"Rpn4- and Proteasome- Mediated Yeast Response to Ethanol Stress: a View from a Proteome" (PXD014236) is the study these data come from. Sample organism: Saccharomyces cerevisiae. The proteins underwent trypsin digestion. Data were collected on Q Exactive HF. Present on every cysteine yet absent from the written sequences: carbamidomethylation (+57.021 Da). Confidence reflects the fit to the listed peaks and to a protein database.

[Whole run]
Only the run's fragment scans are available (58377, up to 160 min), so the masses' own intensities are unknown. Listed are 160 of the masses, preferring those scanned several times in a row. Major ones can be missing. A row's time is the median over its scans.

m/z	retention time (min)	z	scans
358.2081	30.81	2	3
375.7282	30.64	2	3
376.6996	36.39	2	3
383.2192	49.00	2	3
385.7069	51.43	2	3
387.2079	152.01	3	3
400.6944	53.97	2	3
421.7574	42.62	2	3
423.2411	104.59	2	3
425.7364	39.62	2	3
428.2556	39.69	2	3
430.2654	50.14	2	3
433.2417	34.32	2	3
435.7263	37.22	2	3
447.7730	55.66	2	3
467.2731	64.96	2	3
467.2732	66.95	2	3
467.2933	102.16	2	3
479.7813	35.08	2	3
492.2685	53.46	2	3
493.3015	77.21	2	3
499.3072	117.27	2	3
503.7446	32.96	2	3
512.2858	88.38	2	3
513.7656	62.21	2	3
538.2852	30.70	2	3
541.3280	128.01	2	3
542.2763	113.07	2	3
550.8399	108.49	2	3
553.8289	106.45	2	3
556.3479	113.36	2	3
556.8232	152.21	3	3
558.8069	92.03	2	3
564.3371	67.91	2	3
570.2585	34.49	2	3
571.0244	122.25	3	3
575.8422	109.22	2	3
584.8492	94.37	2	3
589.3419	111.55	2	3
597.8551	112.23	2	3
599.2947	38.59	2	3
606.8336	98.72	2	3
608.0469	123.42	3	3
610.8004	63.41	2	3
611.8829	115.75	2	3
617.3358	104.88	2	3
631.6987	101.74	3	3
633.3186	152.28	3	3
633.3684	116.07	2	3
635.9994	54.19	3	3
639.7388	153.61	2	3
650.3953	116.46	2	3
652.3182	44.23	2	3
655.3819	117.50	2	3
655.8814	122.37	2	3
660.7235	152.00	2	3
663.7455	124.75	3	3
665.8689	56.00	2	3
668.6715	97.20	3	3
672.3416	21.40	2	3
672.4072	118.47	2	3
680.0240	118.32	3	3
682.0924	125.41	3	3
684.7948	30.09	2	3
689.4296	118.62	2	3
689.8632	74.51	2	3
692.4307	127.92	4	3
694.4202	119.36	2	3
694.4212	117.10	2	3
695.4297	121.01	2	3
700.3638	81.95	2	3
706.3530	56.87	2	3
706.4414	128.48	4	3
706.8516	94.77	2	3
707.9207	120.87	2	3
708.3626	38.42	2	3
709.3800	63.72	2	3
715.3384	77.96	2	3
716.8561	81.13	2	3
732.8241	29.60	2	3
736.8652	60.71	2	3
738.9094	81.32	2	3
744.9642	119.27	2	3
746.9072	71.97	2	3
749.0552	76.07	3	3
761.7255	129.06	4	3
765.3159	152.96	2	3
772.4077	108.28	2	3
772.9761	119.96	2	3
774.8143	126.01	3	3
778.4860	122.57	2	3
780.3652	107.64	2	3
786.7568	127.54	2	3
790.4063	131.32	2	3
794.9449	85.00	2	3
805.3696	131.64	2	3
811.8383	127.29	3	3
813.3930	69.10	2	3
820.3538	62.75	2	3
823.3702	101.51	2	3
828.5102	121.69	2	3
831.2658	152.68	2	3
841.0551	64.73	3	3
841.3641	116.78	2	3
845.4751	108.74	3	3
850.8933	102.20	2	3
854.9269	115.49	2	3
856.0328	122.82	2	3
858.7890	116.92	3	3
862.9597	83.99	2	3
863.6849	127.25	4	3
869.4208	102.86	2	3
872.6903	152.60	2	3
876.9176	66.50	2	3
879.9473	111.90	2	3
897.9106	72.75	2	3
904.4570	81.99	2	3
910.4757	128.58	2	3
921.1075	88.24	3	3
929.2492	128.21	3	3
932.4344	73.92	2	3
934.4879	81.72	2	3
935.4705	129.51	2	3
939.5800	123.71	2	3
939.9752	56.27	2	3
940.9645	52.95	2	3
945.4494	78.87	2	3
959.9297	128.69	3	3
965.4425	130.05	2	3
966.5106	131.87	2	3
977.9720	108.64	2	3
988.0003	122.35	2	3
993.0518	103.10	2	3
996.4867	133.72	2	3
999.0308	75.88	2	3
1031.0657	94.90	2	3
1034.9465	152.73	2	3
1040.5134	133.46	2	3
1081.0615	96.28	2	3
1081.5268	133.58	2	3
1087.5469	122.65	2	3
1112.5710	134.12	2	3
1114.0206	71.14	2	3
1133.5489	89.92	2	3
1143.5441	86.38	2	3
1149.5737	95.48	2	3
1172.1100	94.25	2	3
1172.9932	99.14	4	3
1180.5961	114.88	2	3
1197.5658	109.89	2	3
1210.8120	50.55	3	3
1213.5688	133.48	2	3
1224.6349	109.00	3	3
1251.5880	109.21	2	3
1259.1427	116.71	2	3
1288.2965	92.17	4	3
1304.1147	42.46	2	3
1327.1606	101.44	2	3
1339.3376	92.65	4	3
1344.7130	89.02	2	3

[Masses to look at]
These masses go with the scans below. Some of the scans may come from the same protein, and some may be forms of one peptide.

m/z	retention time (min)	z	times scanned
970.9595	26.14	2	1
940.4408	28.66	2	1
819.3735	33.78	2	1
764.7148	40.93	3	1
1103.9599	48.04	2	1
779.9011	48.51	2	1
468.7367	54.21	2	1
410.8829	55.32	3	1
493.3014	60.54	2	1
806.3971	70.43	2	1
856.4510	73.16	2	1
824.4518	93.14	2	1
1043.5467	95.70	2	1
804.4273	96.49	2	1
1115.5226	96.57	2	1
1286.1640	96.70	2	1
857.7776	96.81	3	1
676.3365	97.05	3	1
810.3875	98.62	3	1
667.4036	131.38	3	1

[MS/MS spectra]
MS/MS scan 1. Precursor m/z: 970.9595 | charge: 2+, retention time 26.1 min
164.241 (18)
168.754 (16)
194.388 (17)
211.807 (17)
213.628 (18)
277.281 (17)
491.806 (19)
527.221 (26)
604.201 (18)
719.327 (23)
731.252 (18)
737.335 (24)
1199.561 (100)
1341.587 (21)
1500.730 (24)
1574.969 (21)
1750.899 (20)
Peaks accounted for: 1199.561 is y11 | 527.221 is b5 | 737.335 is y7 | 1500.730 is y14 | 719.327 is y7-H2O
Ranking:
1) NTSHSITPIHDESTSASR as its M+1 isotope (0.60)

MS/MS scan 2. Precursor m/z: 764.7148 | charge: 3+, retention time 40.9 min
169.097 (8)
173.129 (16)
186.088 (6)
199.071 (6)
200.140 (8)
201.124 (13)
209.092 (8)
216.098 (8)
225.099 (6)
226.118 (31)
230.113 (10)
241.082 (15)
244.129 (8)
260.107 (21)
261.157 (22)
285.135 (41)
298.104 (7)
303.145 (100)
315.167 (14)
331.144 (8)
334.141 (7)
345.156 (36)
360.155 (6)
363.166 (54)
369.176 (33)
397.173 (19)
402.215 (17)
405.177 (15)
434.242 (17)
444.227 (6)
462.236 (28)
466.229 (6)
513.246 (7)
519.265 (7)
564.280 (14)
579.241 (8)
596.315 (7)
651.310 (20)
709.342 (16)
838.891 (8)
Peaks accounted for: 226.118 is b3 | 261.157 is y2 | 709.342 is b13 2+ | 169.097 is b2 | 244.129 is y2-NH3 | 838.891 is b15 2+ | 596.315 is b6
Ranking:
1) PAGQNKPLTHDEEMQIEINK (0.80)

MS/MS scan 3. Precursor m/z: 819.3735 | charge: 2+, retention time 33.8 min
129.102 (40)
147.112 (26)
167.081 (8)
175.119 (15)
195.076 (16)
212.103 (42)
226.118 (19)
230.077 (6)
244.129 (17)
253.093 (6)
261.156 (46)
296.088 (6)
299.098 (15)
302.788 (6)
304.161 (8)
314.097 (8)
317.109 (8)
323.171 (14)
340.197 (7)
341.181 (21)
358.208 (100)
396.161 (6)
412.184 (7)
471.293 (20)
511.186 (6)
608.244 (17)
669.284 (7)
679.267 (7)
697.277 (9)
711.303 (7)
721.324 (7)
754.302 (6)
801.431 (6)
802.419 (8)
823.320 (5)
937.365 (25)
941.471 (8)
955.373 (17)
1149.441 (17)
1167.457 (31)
Peaks accounted for: 358.208 is y3 | 261.156 is y2 | 212.103 is int. NP | 129.102 is y1-H2O | 1167.457 is b11 | 147.112 is y1 | 937.365 is b9-H2O | 341.181 is y3-NH3 | 471.293 is y4 | 955.373 is b9 | 244.129 is y2-NH3 | 1149.441 is b11-H2O | 697.277 is b6 | 314.097 is b3-H2O | 941.471 is y9 | 340.197 is y3-H2O | 669.284 is a6 | 679.267 is b6-H2O | 754.302 is b7 | 396.161 is int. HGSN | 253.093 is int. DH | 823.320 is b8-H2O
Ranking:
1) EDSLDHGSNPDLPNK (0.99)

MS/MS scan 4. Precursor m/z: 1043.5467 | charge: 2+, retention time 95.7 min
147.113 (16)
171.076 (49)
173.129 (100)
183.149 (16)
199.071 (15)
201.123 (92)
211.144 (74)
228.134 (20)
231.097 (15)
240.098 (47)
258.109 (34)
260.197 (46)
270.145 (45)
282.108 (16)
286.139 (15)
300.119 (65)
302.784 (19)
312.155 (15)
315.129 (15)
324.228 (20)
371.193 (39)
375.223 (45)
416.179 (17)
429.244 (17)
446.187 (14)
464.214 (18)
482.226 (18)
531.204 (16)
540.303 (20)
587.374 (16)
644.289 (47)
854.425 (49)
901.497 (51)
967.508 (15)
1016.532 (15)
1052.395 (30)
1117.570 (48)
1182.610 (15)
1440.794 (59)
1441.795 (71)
Peaks accounted for: 173.129 is a2 | 201.123 is b2 | 211.144 is int. PL | 1441.795 is y13 isotope | 1440.794 is y13 | 901.497 is y8 | 1117.570 is y10 | 240.098 is int. EQ-H2O | 260.197 is y2 | 270.145 is b3-H2O | 375.223 is y3 | 371.193 is b4-H2O | 258.109 is int. EQ | 540.303 is int. PLITD | 324.228 is int. PLI | 416.179 is int. TDAQ | 147.113 is y1 | 587.374 is y5 | 183.149 is int. PL-CO | 231.097 is int. TE | 1016.532 is y9 | 315.129 is int. DAQ | 446.187 is int. STEQ
Ranking:
1) SLSTEQPLITDAQDLVDLK (0.99)

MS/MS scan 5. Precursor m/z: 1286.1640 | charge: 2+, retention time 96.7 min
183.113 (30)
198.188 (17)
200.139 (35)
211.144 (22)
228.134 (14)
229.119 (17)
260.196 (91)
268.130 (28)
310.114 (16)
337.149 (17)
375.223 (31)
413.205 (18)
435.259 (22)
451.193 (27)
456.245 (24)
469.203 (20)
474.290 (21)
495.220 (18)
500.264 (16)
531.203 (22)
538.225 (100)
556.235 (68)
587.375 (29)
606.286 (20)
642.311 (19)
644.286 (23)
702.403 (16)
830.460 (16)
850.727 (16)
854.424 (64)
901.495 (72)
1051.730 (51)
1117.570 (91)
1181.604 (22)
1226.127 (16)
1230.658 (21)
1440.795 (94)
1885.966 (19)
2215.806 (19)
Against scan 4, this peptide measures about 485.23 Da heavier. Recurring here: that scan's y2, y3, y5, y8, y10 and y13.
Peaks accounted for: 1440.795 is y13 | 260.196 is y2 | 1117.570 is y10 | 901.495 is y8 | 556.235 is b6-NH3 | 200.139 is a2 | 375.223 is y3 | 587.375 is y5 | 268.130 is b3-NH3 | 456.245 is int. QDLV | 211.144 is int. PL | 1230.658 is y11 | 474.290 is y4 | 469.203 is b5-NH3 | 1885.966 is y17 | 229.119 is int. DL | 830.460 is y7 | 702.403 is y6 | 228.134 is b2
Ranking:
1) QVGSNSLSTEQPLITDAQDLVDLK (0.99)

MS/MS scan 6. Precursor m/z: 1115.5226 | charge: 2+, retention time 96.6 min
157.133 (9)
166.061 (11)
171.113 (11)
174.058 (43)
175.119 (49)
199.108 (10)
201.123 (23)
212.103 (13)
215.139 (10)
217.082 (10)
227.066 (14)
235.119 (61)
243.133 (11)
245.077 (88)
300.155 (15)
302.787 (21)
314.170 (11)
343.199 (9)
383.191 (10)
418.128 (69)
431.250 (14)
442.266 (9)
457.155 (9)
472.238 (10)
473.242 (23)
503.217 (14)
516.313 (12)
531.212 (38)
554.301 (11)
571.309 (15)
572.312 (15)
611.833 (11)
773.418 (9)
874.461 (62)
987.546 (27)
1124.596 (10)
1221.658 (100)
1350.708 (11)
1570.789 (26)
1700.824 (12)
Peaks accounted for: 1221.658 is y10 | 245.077 is int. ED | 418.128 is b3 | 874.461 is y7 | 235.119 is int. PH | 175.119 is y1 | 174.058 is b1 | 531.212 is b4 | 987.546 is y8 | 1570.789 is y13 | 300.155 is int. IEG | 503.217 is a4 | 227.066 is int. ED-H2O | 516.313 is y4 | 243.133 is int. IE | 1350.708 is y11 | 1124.596 is y9 | 217.082 is int. ED-CO | 472.238 is int. ITQE | 215.139 is int. IT | 773.418 is y6 | 343.199 is int. ITQ
Ranking:
1) (ac)-MEDIEGYEPHITQELIDR (0.99)

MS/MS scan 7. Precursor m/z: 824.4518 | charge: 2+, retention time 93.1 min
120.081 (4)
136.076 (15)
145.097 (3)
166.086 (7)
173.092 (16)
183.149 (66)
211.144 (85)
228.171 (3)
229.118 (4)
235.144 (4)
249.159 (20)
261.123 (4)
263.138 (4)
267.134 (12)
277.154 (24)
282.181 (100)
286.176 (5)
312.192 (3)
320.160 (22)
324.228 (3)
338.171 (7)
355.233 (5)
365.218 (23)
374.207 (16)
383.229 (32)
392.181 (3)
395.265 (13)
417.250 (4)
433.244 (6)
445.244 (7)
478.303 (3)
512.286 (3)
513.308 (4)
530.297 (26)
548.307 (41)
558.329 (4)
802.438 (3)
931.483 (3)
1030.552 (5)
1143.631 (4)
Peaks accounted for: 136.076 is imm. Y | 1030.552 is y9 | 263.138 is b2 | 1143.631 is y10 | 235.144 is a2 | 392.181 is b3 | 931.483 is y8 | 802.438 is y7
Ranking:
1) VYEIIVESVVNEVR (0.90)

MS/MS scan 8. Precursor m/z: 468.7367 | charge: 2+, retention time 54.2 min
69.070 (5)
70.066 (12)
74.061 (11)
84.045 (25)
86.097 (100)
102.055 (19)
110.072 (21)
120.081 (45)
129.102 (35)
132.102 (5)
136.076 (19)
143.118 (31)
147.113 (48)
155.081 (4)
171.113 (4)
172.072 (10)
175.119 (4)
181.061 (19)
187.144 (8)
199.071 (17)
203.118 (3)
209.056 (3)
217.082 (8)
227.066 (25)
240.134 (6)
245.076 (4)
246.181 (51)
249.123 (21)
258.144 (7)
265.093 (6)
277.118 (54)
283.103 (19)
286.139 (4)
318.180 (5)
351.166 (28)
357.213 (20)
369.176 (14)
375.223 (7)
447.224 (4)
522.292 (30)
Peaks accounted for: 86.097 is imm. L/I | 147.113 is y1 | 120.081 is imm. F | 129.102 is y1-H2O | 522.292 is y4 | 227.066 is b2-H2O | 84.045 is imm. E-H2O | 357.213 is y3-H2O | 102.055 is imm. E | 217.082 is a2 | 258.144 is y2-H2O | 375.223 is y3 | 318.180 is int. LGF | 245.076 is b2 | 447.224 is int. ELGF
Ranking:
1) DELGFVEK (0.90)

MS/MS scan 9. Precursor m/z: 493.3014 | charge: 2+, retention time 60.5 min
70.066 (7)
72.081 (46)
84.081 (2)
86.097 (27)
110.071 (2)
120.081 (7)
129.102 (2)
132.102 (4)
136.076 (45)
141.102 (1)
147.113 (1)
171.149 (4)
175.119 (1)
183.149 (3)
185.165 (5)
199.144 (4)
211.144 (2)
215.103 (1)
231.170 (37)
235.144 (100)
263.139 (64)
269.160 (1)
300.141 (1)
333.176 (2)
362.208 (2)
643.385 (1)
Peaks accounted for: no ion series assigned
Ranking: no confident match

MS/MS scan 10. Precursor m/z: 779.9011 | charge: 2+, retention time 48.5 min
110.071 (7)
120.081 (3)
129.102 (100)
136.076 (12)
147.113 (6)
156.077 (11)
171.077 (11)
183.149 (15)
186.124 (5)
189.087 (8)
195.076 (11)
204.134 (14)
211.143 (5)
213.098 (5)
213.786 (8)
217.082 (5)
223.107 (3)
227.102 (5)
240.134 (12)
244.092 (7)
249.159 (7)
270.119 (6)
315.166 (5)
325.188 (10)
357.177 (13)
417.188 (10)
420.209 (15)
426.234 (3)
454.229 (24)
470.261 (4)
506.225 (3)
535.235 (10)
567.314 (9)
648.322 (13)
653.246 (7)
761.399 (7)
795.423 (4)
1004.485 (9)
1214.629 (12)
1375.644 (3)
Peaks accounted for: 129.102 is y1-H2O | 454.229 is int. PINE | 420.209 is y4 | 204.134 is y2 | 648.322 is y6 | 357.177 is int. INE | 1214.629 is y11 | 535.235 is y5 | 325.188 is int. PIN | 1004.485 is y9 | 567.314 is int. PINEI | 189.087 is a2 | 761.399 is y7 | 147.113 is y1 | 217.082 is b2 | 315.166 is y3-H2O | 186.124 is y2-H2O | 470.261 is int. INEI
Ranking:
1) SEKPINEILDSEGK (0.99)

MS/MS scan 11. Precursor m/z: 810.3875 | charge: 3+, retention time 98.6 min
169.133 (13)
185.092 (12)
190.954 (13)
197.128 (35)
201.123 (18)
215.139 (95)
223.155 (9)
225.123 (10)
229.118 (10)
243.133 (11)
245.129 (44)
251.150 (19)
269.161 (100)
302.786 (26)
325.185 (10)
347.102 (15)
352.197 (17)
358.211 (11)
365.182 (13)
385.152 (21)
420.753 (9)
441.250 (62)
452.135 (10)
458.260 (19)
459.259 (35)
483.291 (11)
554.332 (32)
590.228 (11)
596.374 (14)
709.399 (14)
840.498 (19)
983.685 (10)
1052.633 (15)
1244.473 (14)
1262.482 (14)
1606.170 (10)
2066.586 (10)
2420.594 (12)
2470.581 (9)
Peaks accounted for: 269.161 is y2 | 215.139 is a2 | 459.259 is int. PFIT | 385.152 is b3-H2O | 251.150 is y2-H2O | 840.498 is y7 | 352.197 is int. TIH | 347.102 is int. CAD | 709.399 is int. PFITIH | 596.374 is y5 | 1244.473 is b11-H2O | 1262.482 is b11 | 243.133 is b2 | 483.291 is y4 | 358.211 is int. PFI | 225.123 is b2-H2O | 420.753 is y7 2+
Ranking:
1) EICADDKEGEDVEVPFITIHL (0.90)

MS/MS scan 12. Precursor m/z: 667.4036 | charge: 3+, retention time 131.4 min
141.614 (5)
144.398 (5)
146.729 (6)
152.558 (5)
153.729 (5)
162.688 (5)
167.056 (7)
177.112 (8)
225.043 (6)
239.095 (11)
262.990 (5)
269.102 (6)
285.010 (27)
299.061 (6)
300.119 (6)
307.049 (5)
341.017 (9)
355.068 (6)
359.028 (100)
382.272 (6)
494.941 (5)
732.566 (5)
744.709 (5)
Peaks accounted for: no ion series assigned
Ranking: unidentified

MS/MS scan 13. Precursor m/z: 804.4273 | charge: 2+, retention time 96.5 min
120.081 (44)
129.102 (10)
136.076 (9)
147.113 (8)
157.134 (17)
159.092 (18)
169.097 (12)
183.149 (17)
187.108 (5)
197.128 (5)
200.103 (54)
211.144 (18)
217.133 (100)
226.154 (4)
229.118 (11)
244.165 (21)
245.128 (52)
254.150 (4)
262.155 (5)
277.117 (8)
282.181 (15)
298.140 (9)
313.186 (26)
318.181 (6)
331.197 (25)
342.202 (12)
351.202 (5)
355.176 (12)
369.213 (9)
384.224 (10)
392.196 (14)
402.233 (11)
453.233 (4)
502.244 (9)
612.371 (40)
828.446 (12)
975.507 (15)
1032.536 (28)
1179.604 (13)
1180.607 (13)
Peaks accounted for: 217.133 is int. PF-CO | 245.128 is int. PF | 120.081 is imm. F | 612.371 is y6 | 1032.536 is y10 | 313.186 is y3-H2O | 331.197 is y3 | 244.165 is y2 | 211.144 is int. LP | 183.149 is int. LP-CO | 157.134 is a2 | 975.507 is y9 | 282.181 is b3 | 392.196 is int. PFF | 1180.607 is y11 isotope | 1179.604 is y11 | 828.446 is y8 | 402.233 is y4 | 129.102 is y1-H2O | 384.224 is y4-H2O | 369.213 is int. PIAS | 147.113 is y1 | 226.154 is y2-H2O
Ranking:
1) ALPFFGFSEPIASPK (0.99)

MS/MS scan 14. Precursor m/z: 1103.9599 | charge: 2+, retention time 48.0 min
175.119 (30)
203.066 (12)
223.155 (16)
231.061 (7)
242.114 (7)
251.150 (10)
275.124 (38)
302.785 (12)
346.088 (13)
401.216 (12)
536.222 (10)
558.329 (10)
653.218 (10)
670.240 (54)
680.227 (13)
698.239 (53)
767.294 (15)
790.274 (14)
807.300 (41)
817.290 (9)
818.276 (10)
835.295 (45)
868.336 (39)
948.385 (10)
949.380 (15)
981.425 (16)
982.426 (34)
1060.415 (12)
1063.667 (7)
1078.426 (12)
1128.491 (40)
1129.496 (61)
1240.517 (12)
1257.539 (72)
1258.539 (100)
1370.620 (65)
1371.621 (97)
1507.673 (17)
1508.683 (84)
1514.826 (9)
Peaks accounted for: 1258.539 is y10 isotope | 1371.621 is y11 isotope | 1508.683 is y12 isotope | 1257.539 is y10 | 1370.620 is y11 | 1129.496 is y9 isotope | 670.240 is a6 | 698.239 is b6 | 835.295 is b7 | 807.300 is a7 | 1128.491 is y9 | 868.336 is y7 | 275.124 is int. HH | 982.426 is y8 isotope | 175.119 is y1 | 1507.673 is y12 | 981.425 is y8 | 223.155 is int. HI-CO | 949.380 is b8 isotope | 767.294 is y6 | 680.227 is b6-H2O | 346.088 is b3 | 203.066 is a2 | 1240.517 is y10-NH3 | 948.385 is b8 | 818.276 is b7-NH3 | 251.150 is int. HI | 536.222 is y4 | 817.290 is b7-H2O | 231.061 is b2
Ranking:
1) DDDTNHHIEFITACSNCR as its M+2 isotope (0.99)

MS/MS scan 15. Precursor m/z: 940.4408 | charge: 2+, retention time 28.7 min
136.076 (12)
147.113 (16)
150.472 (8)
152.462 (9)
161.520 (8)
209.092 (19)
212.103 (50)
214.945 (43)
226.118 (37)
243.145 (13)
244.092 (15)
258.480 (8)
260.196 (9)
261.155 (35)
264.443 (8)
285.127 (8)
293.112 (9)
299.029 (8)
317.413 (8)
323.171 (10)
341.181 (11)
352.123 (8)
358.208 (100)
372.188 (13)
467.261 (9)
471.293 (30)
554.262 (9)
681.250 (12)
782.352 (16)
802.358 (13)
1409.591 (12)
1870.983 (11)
Compared with scan 3, this peptide measures about 242.13 Da heavier. The peaks in common include that scan's y1, y2, y3 and y4. Moved by the same mass: scan 3's b11 to 1409.591 (b13 here).
Peaks accounted for: 358.208 is y3 | 212.103 is int. NP | 226.118 is b2-NH3 | 261.155 is y2 | 471.293 is y4 | 147.113 is y1 | 802.358 is b7 | 243.145 is b2 | 372.188 is b3 | 1409.591 is b13 | 341.181 is y3-NH3
Ranking:
1) NKEDSLDHGSNPDLPNK (0.90)

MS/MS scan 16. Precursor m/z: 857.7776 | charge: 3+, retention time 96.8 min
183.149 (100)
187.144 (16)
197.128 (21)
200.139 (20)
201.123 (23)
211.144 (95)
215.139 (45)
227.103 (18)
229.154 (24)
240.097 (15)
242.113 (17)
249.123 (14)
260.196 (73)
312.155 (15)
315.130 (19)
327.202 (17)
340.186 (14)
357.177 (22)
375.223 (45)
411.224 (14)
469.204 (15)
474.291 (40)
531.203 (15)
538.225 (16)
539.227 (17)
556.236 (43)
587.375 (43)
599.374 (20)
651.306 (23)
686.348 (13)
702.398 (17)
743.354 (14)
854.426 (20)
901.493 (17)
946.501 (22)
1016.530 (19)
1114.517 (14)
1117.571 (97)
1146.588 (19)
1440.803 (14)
Same neutral mass as scan 5, at another charge and at about the same time. Recurring here: that scan's y2, y3, y4, y5, y6, y8, y10 and y13.
Peaks accounted for: 183.149 is int. PL-CO | 1117.571 is y10 | 211.144 is int. PL | 260.196 is y2 | 375.223 is y3 | 215.139 is int. IT | 556.236 is b6-NH3 | 587.375 is y5 | 474.291 is y4 | 201.123 is int. SL | 357.177 is int. QDL | 197.128 is int. IT-H2O | 200.139 is a2 | 315.130 is int. DAQ | 1016.530 is y9 | 702.398 is y6 | 901.493 is y8 | 187.144 is int. IT-CO | 469.204 is b5-NH3 | 1440.803 is y13 | 686.348 is b7
Ranking:
1) QVGSNSLSTEQPLITDAQDLVDLK (0.90)

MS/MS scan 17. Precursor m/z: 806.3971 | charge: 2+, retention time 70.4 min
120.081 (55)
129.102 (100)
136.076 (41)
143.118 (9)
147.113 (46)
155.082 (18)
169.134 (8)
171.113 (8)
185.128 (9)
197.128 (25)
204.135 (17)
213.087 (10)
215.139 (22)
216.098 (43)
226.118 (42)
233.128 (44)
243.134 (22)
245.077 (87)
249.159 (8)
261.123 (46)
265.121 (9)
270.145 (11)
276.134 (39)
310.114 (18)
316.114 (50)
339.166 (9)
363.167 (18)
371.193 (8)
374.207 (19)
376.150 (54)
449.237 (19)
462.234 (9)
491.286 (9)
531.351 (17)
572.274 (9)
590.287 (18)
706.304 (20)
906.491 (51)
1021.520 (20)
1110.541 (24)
Peaks accounted for: no ion series assigned
Ranking: unidentified

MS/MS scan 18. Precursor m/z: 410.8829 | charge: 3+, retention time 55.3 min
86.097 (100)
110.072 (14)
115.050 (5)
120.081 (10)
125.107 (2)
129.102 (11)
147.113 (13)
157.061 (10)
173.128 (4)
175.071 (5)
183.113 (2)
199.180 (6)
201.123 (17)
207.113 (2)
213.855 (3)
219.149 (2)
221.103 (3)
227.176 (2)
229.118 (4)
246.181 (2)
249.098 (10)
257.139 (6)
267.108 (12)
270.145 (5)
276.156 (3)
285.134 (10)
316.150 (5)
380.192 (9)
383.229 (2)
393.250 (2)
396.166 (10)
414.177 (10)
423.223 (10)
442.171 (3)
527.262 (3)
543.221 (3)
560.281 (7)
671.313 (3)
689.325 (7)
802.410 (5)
Peaks accounted for: 86.097 is imm. L/I | 201.123 is b2 | 110.072 is imm. H | 147.113 is y1 | 267.108 is int. EH | 129.102 is y1-H2O | 396.166 is int. EHF-H2O | 249.098 is int. EH-H2O | 285.134 is int. HF | 120.081 is imm. F | 414.177 is int. EHF | 423.223 is y3 | 380.192 is int. IEH | 689.325 is y5 | 560.281 is y4 | 257.139 is int. HF-CO | 199.180 is int. LI-CO | 316.150 is b3 | 802.410 is y6 | 173.128 is a2 | 229.118 is int. DL | 671.313 is y5-H2O | 543.221 is int. EHFE | 527.262 is int. IEHF | 276.156 is y2 | 227.176 is int. LI | 183.113 is b2-H2O
Ranking:
1) LSDLIEHFEK (0.99)

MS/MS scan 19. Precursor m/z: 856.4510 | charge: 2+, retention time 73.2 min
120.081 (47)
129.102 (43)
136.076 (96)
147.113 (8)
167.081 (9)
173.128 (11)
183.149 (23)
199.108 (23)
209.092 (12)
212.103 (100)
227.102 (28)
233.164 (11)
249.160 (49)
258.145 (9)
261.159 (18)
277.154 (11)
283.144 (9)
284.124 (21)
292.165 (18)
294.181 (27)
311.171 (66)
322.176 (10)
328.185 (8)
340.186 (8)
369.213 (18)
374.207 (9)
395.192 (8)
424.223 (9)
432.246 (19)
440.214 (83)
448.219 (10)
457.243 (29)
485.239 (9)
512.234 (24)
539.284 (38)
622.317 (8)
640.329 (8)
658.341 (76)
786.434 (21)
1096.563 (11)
Peaks accounted for: 136.076 is imm. Y | 658.341 is y6 | 120.081 is imm. F | 129.102 is y1-H2O | 227.102 is b2 | 512.234 is int. PEGLD | 199.108 is a2 | 786.434 is y7 | 284.124 is int. PEG | 432.246 is y4 | 209.092 is b2-H2O | 1096.563 is y9 | 322.176 is b3-H2O | 424.223 is int. YIF | 374.207 is int. PLY | 485.239 is b4-H2O | 147.113 is y1 | 340.186 is b3 | 640.329 is y6-H2O
Ranking:
1) EPLYIFYKPEGLDK (0.99)

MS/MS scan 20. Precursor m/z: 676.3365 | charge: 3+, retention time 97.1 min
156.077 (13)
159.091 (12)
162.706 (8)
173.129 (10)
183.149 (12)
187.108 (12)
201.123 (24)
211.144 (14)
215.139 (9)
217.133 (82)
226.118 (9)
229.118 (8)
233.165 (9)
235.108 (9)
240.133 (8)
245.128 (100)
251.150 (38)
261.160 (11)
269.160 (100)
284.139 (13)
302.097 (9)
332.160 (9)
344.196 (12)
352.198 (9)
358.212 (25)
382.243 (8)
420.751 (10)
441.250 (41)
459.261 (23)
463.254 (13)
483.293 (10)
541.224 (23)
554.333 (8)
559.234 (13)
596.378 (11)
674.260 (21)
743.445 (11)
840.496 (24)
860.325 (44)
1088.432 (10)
Relative to scan 11, this peptide measures about 402.15 Da lighter. The peaks in common include scan 11's y2, y4, y5, y7 and y7 2+. Moved by the same mass: that scan's b11 to 860.325 (b8 here).
Peaks accounted for: 269.160 is y2 | 860.325 is b8 | 251.150 is y2-H2O | 358.212 is int. PFI | 840.496 is y7 | 541.224 is b5-H2O | 459.261 is int. PFIT | 559.234 is b5 | 344.196 is int. VPF | 743.445 is y6 | 596.378 is y5 | 1088.432 is b10 | 483.293 is y4 | 420.751 is y7 2+ | 352.198 is int. TIH | 302.097 is b3 | 382.243 is y3
Ranking:
1) ADDKEGEDVEVPFITIHL (0.99)

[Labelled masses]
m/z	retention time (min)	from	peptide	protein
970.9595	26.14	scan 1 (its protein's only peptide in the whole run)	NTSHSITPIHDESTSASR as its M+1 isotope (uncertain)	SIP5, if the peptide is right (rests on one peptide)
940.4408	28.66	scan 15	NKEDSLDHGSNPDLPNK	TWF1
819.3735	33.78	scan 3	EDSLDHGSNPDLPNK	TWF1
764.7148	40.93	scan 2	PAGQNKPLTHDEEMQIEINK (uncertain)	TWF1, if the peptide is right
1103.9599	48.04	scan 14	DDDTNHHIEFITACSNCR as its M+2 isotope	UBA1
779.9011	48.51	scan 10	SEKPINEILDSEGK	TWF1
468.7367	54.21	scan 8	DELGFVEK	OMS1
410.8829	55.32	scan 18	LSDLIEHFEK	UBA1
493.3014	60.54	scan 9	unknown	-
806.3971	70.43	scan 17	unknown	-
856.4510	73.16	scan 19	EPLYIFYKPEGLDK	TWF1
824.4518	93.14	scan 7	VYEIIVESVVNEVR	TOA1
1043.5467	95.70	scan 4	SLSTEQPLITDAQDLVDLK	TWF1
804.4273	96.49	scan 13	ALPFFGFSEPIASPK	UBA1
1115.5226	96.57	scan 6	(ac)-MEDIEGYEPHITQELIDR	ATF2
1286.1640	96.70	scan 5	QVGSNSLSTEQPLITDAQDLVDLK	TWF1
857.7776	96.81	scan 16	QVGSNSLSTEQPLITDAQDLVDLK	TWF1
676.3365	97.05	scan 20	ADDKEGEDVEVPFITIHL	UBA1
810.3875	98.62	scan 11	EICADDKEGEDVEVPFITIHL	UBA1
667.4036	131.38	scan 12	unknown	-

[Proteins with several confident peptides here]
- Scans 3, 4, 5, 10, 15, 16 and 19: 6 peptides of Twinfilin-1 (TWF1, P53250). These scans cover residues 61-74, 103-126, 182-195 and 299-315 of its 332 residues. Scan 2 may belong here too.
- Scans 11, 13, 14, 18 and 20: 5 peptides of Ubiquitin-activating enzyme E1 1 (UBA1, P22515). These scans cover residues 824-841, 902-916, 939-948 and 1004-1024 of its 1024 residues.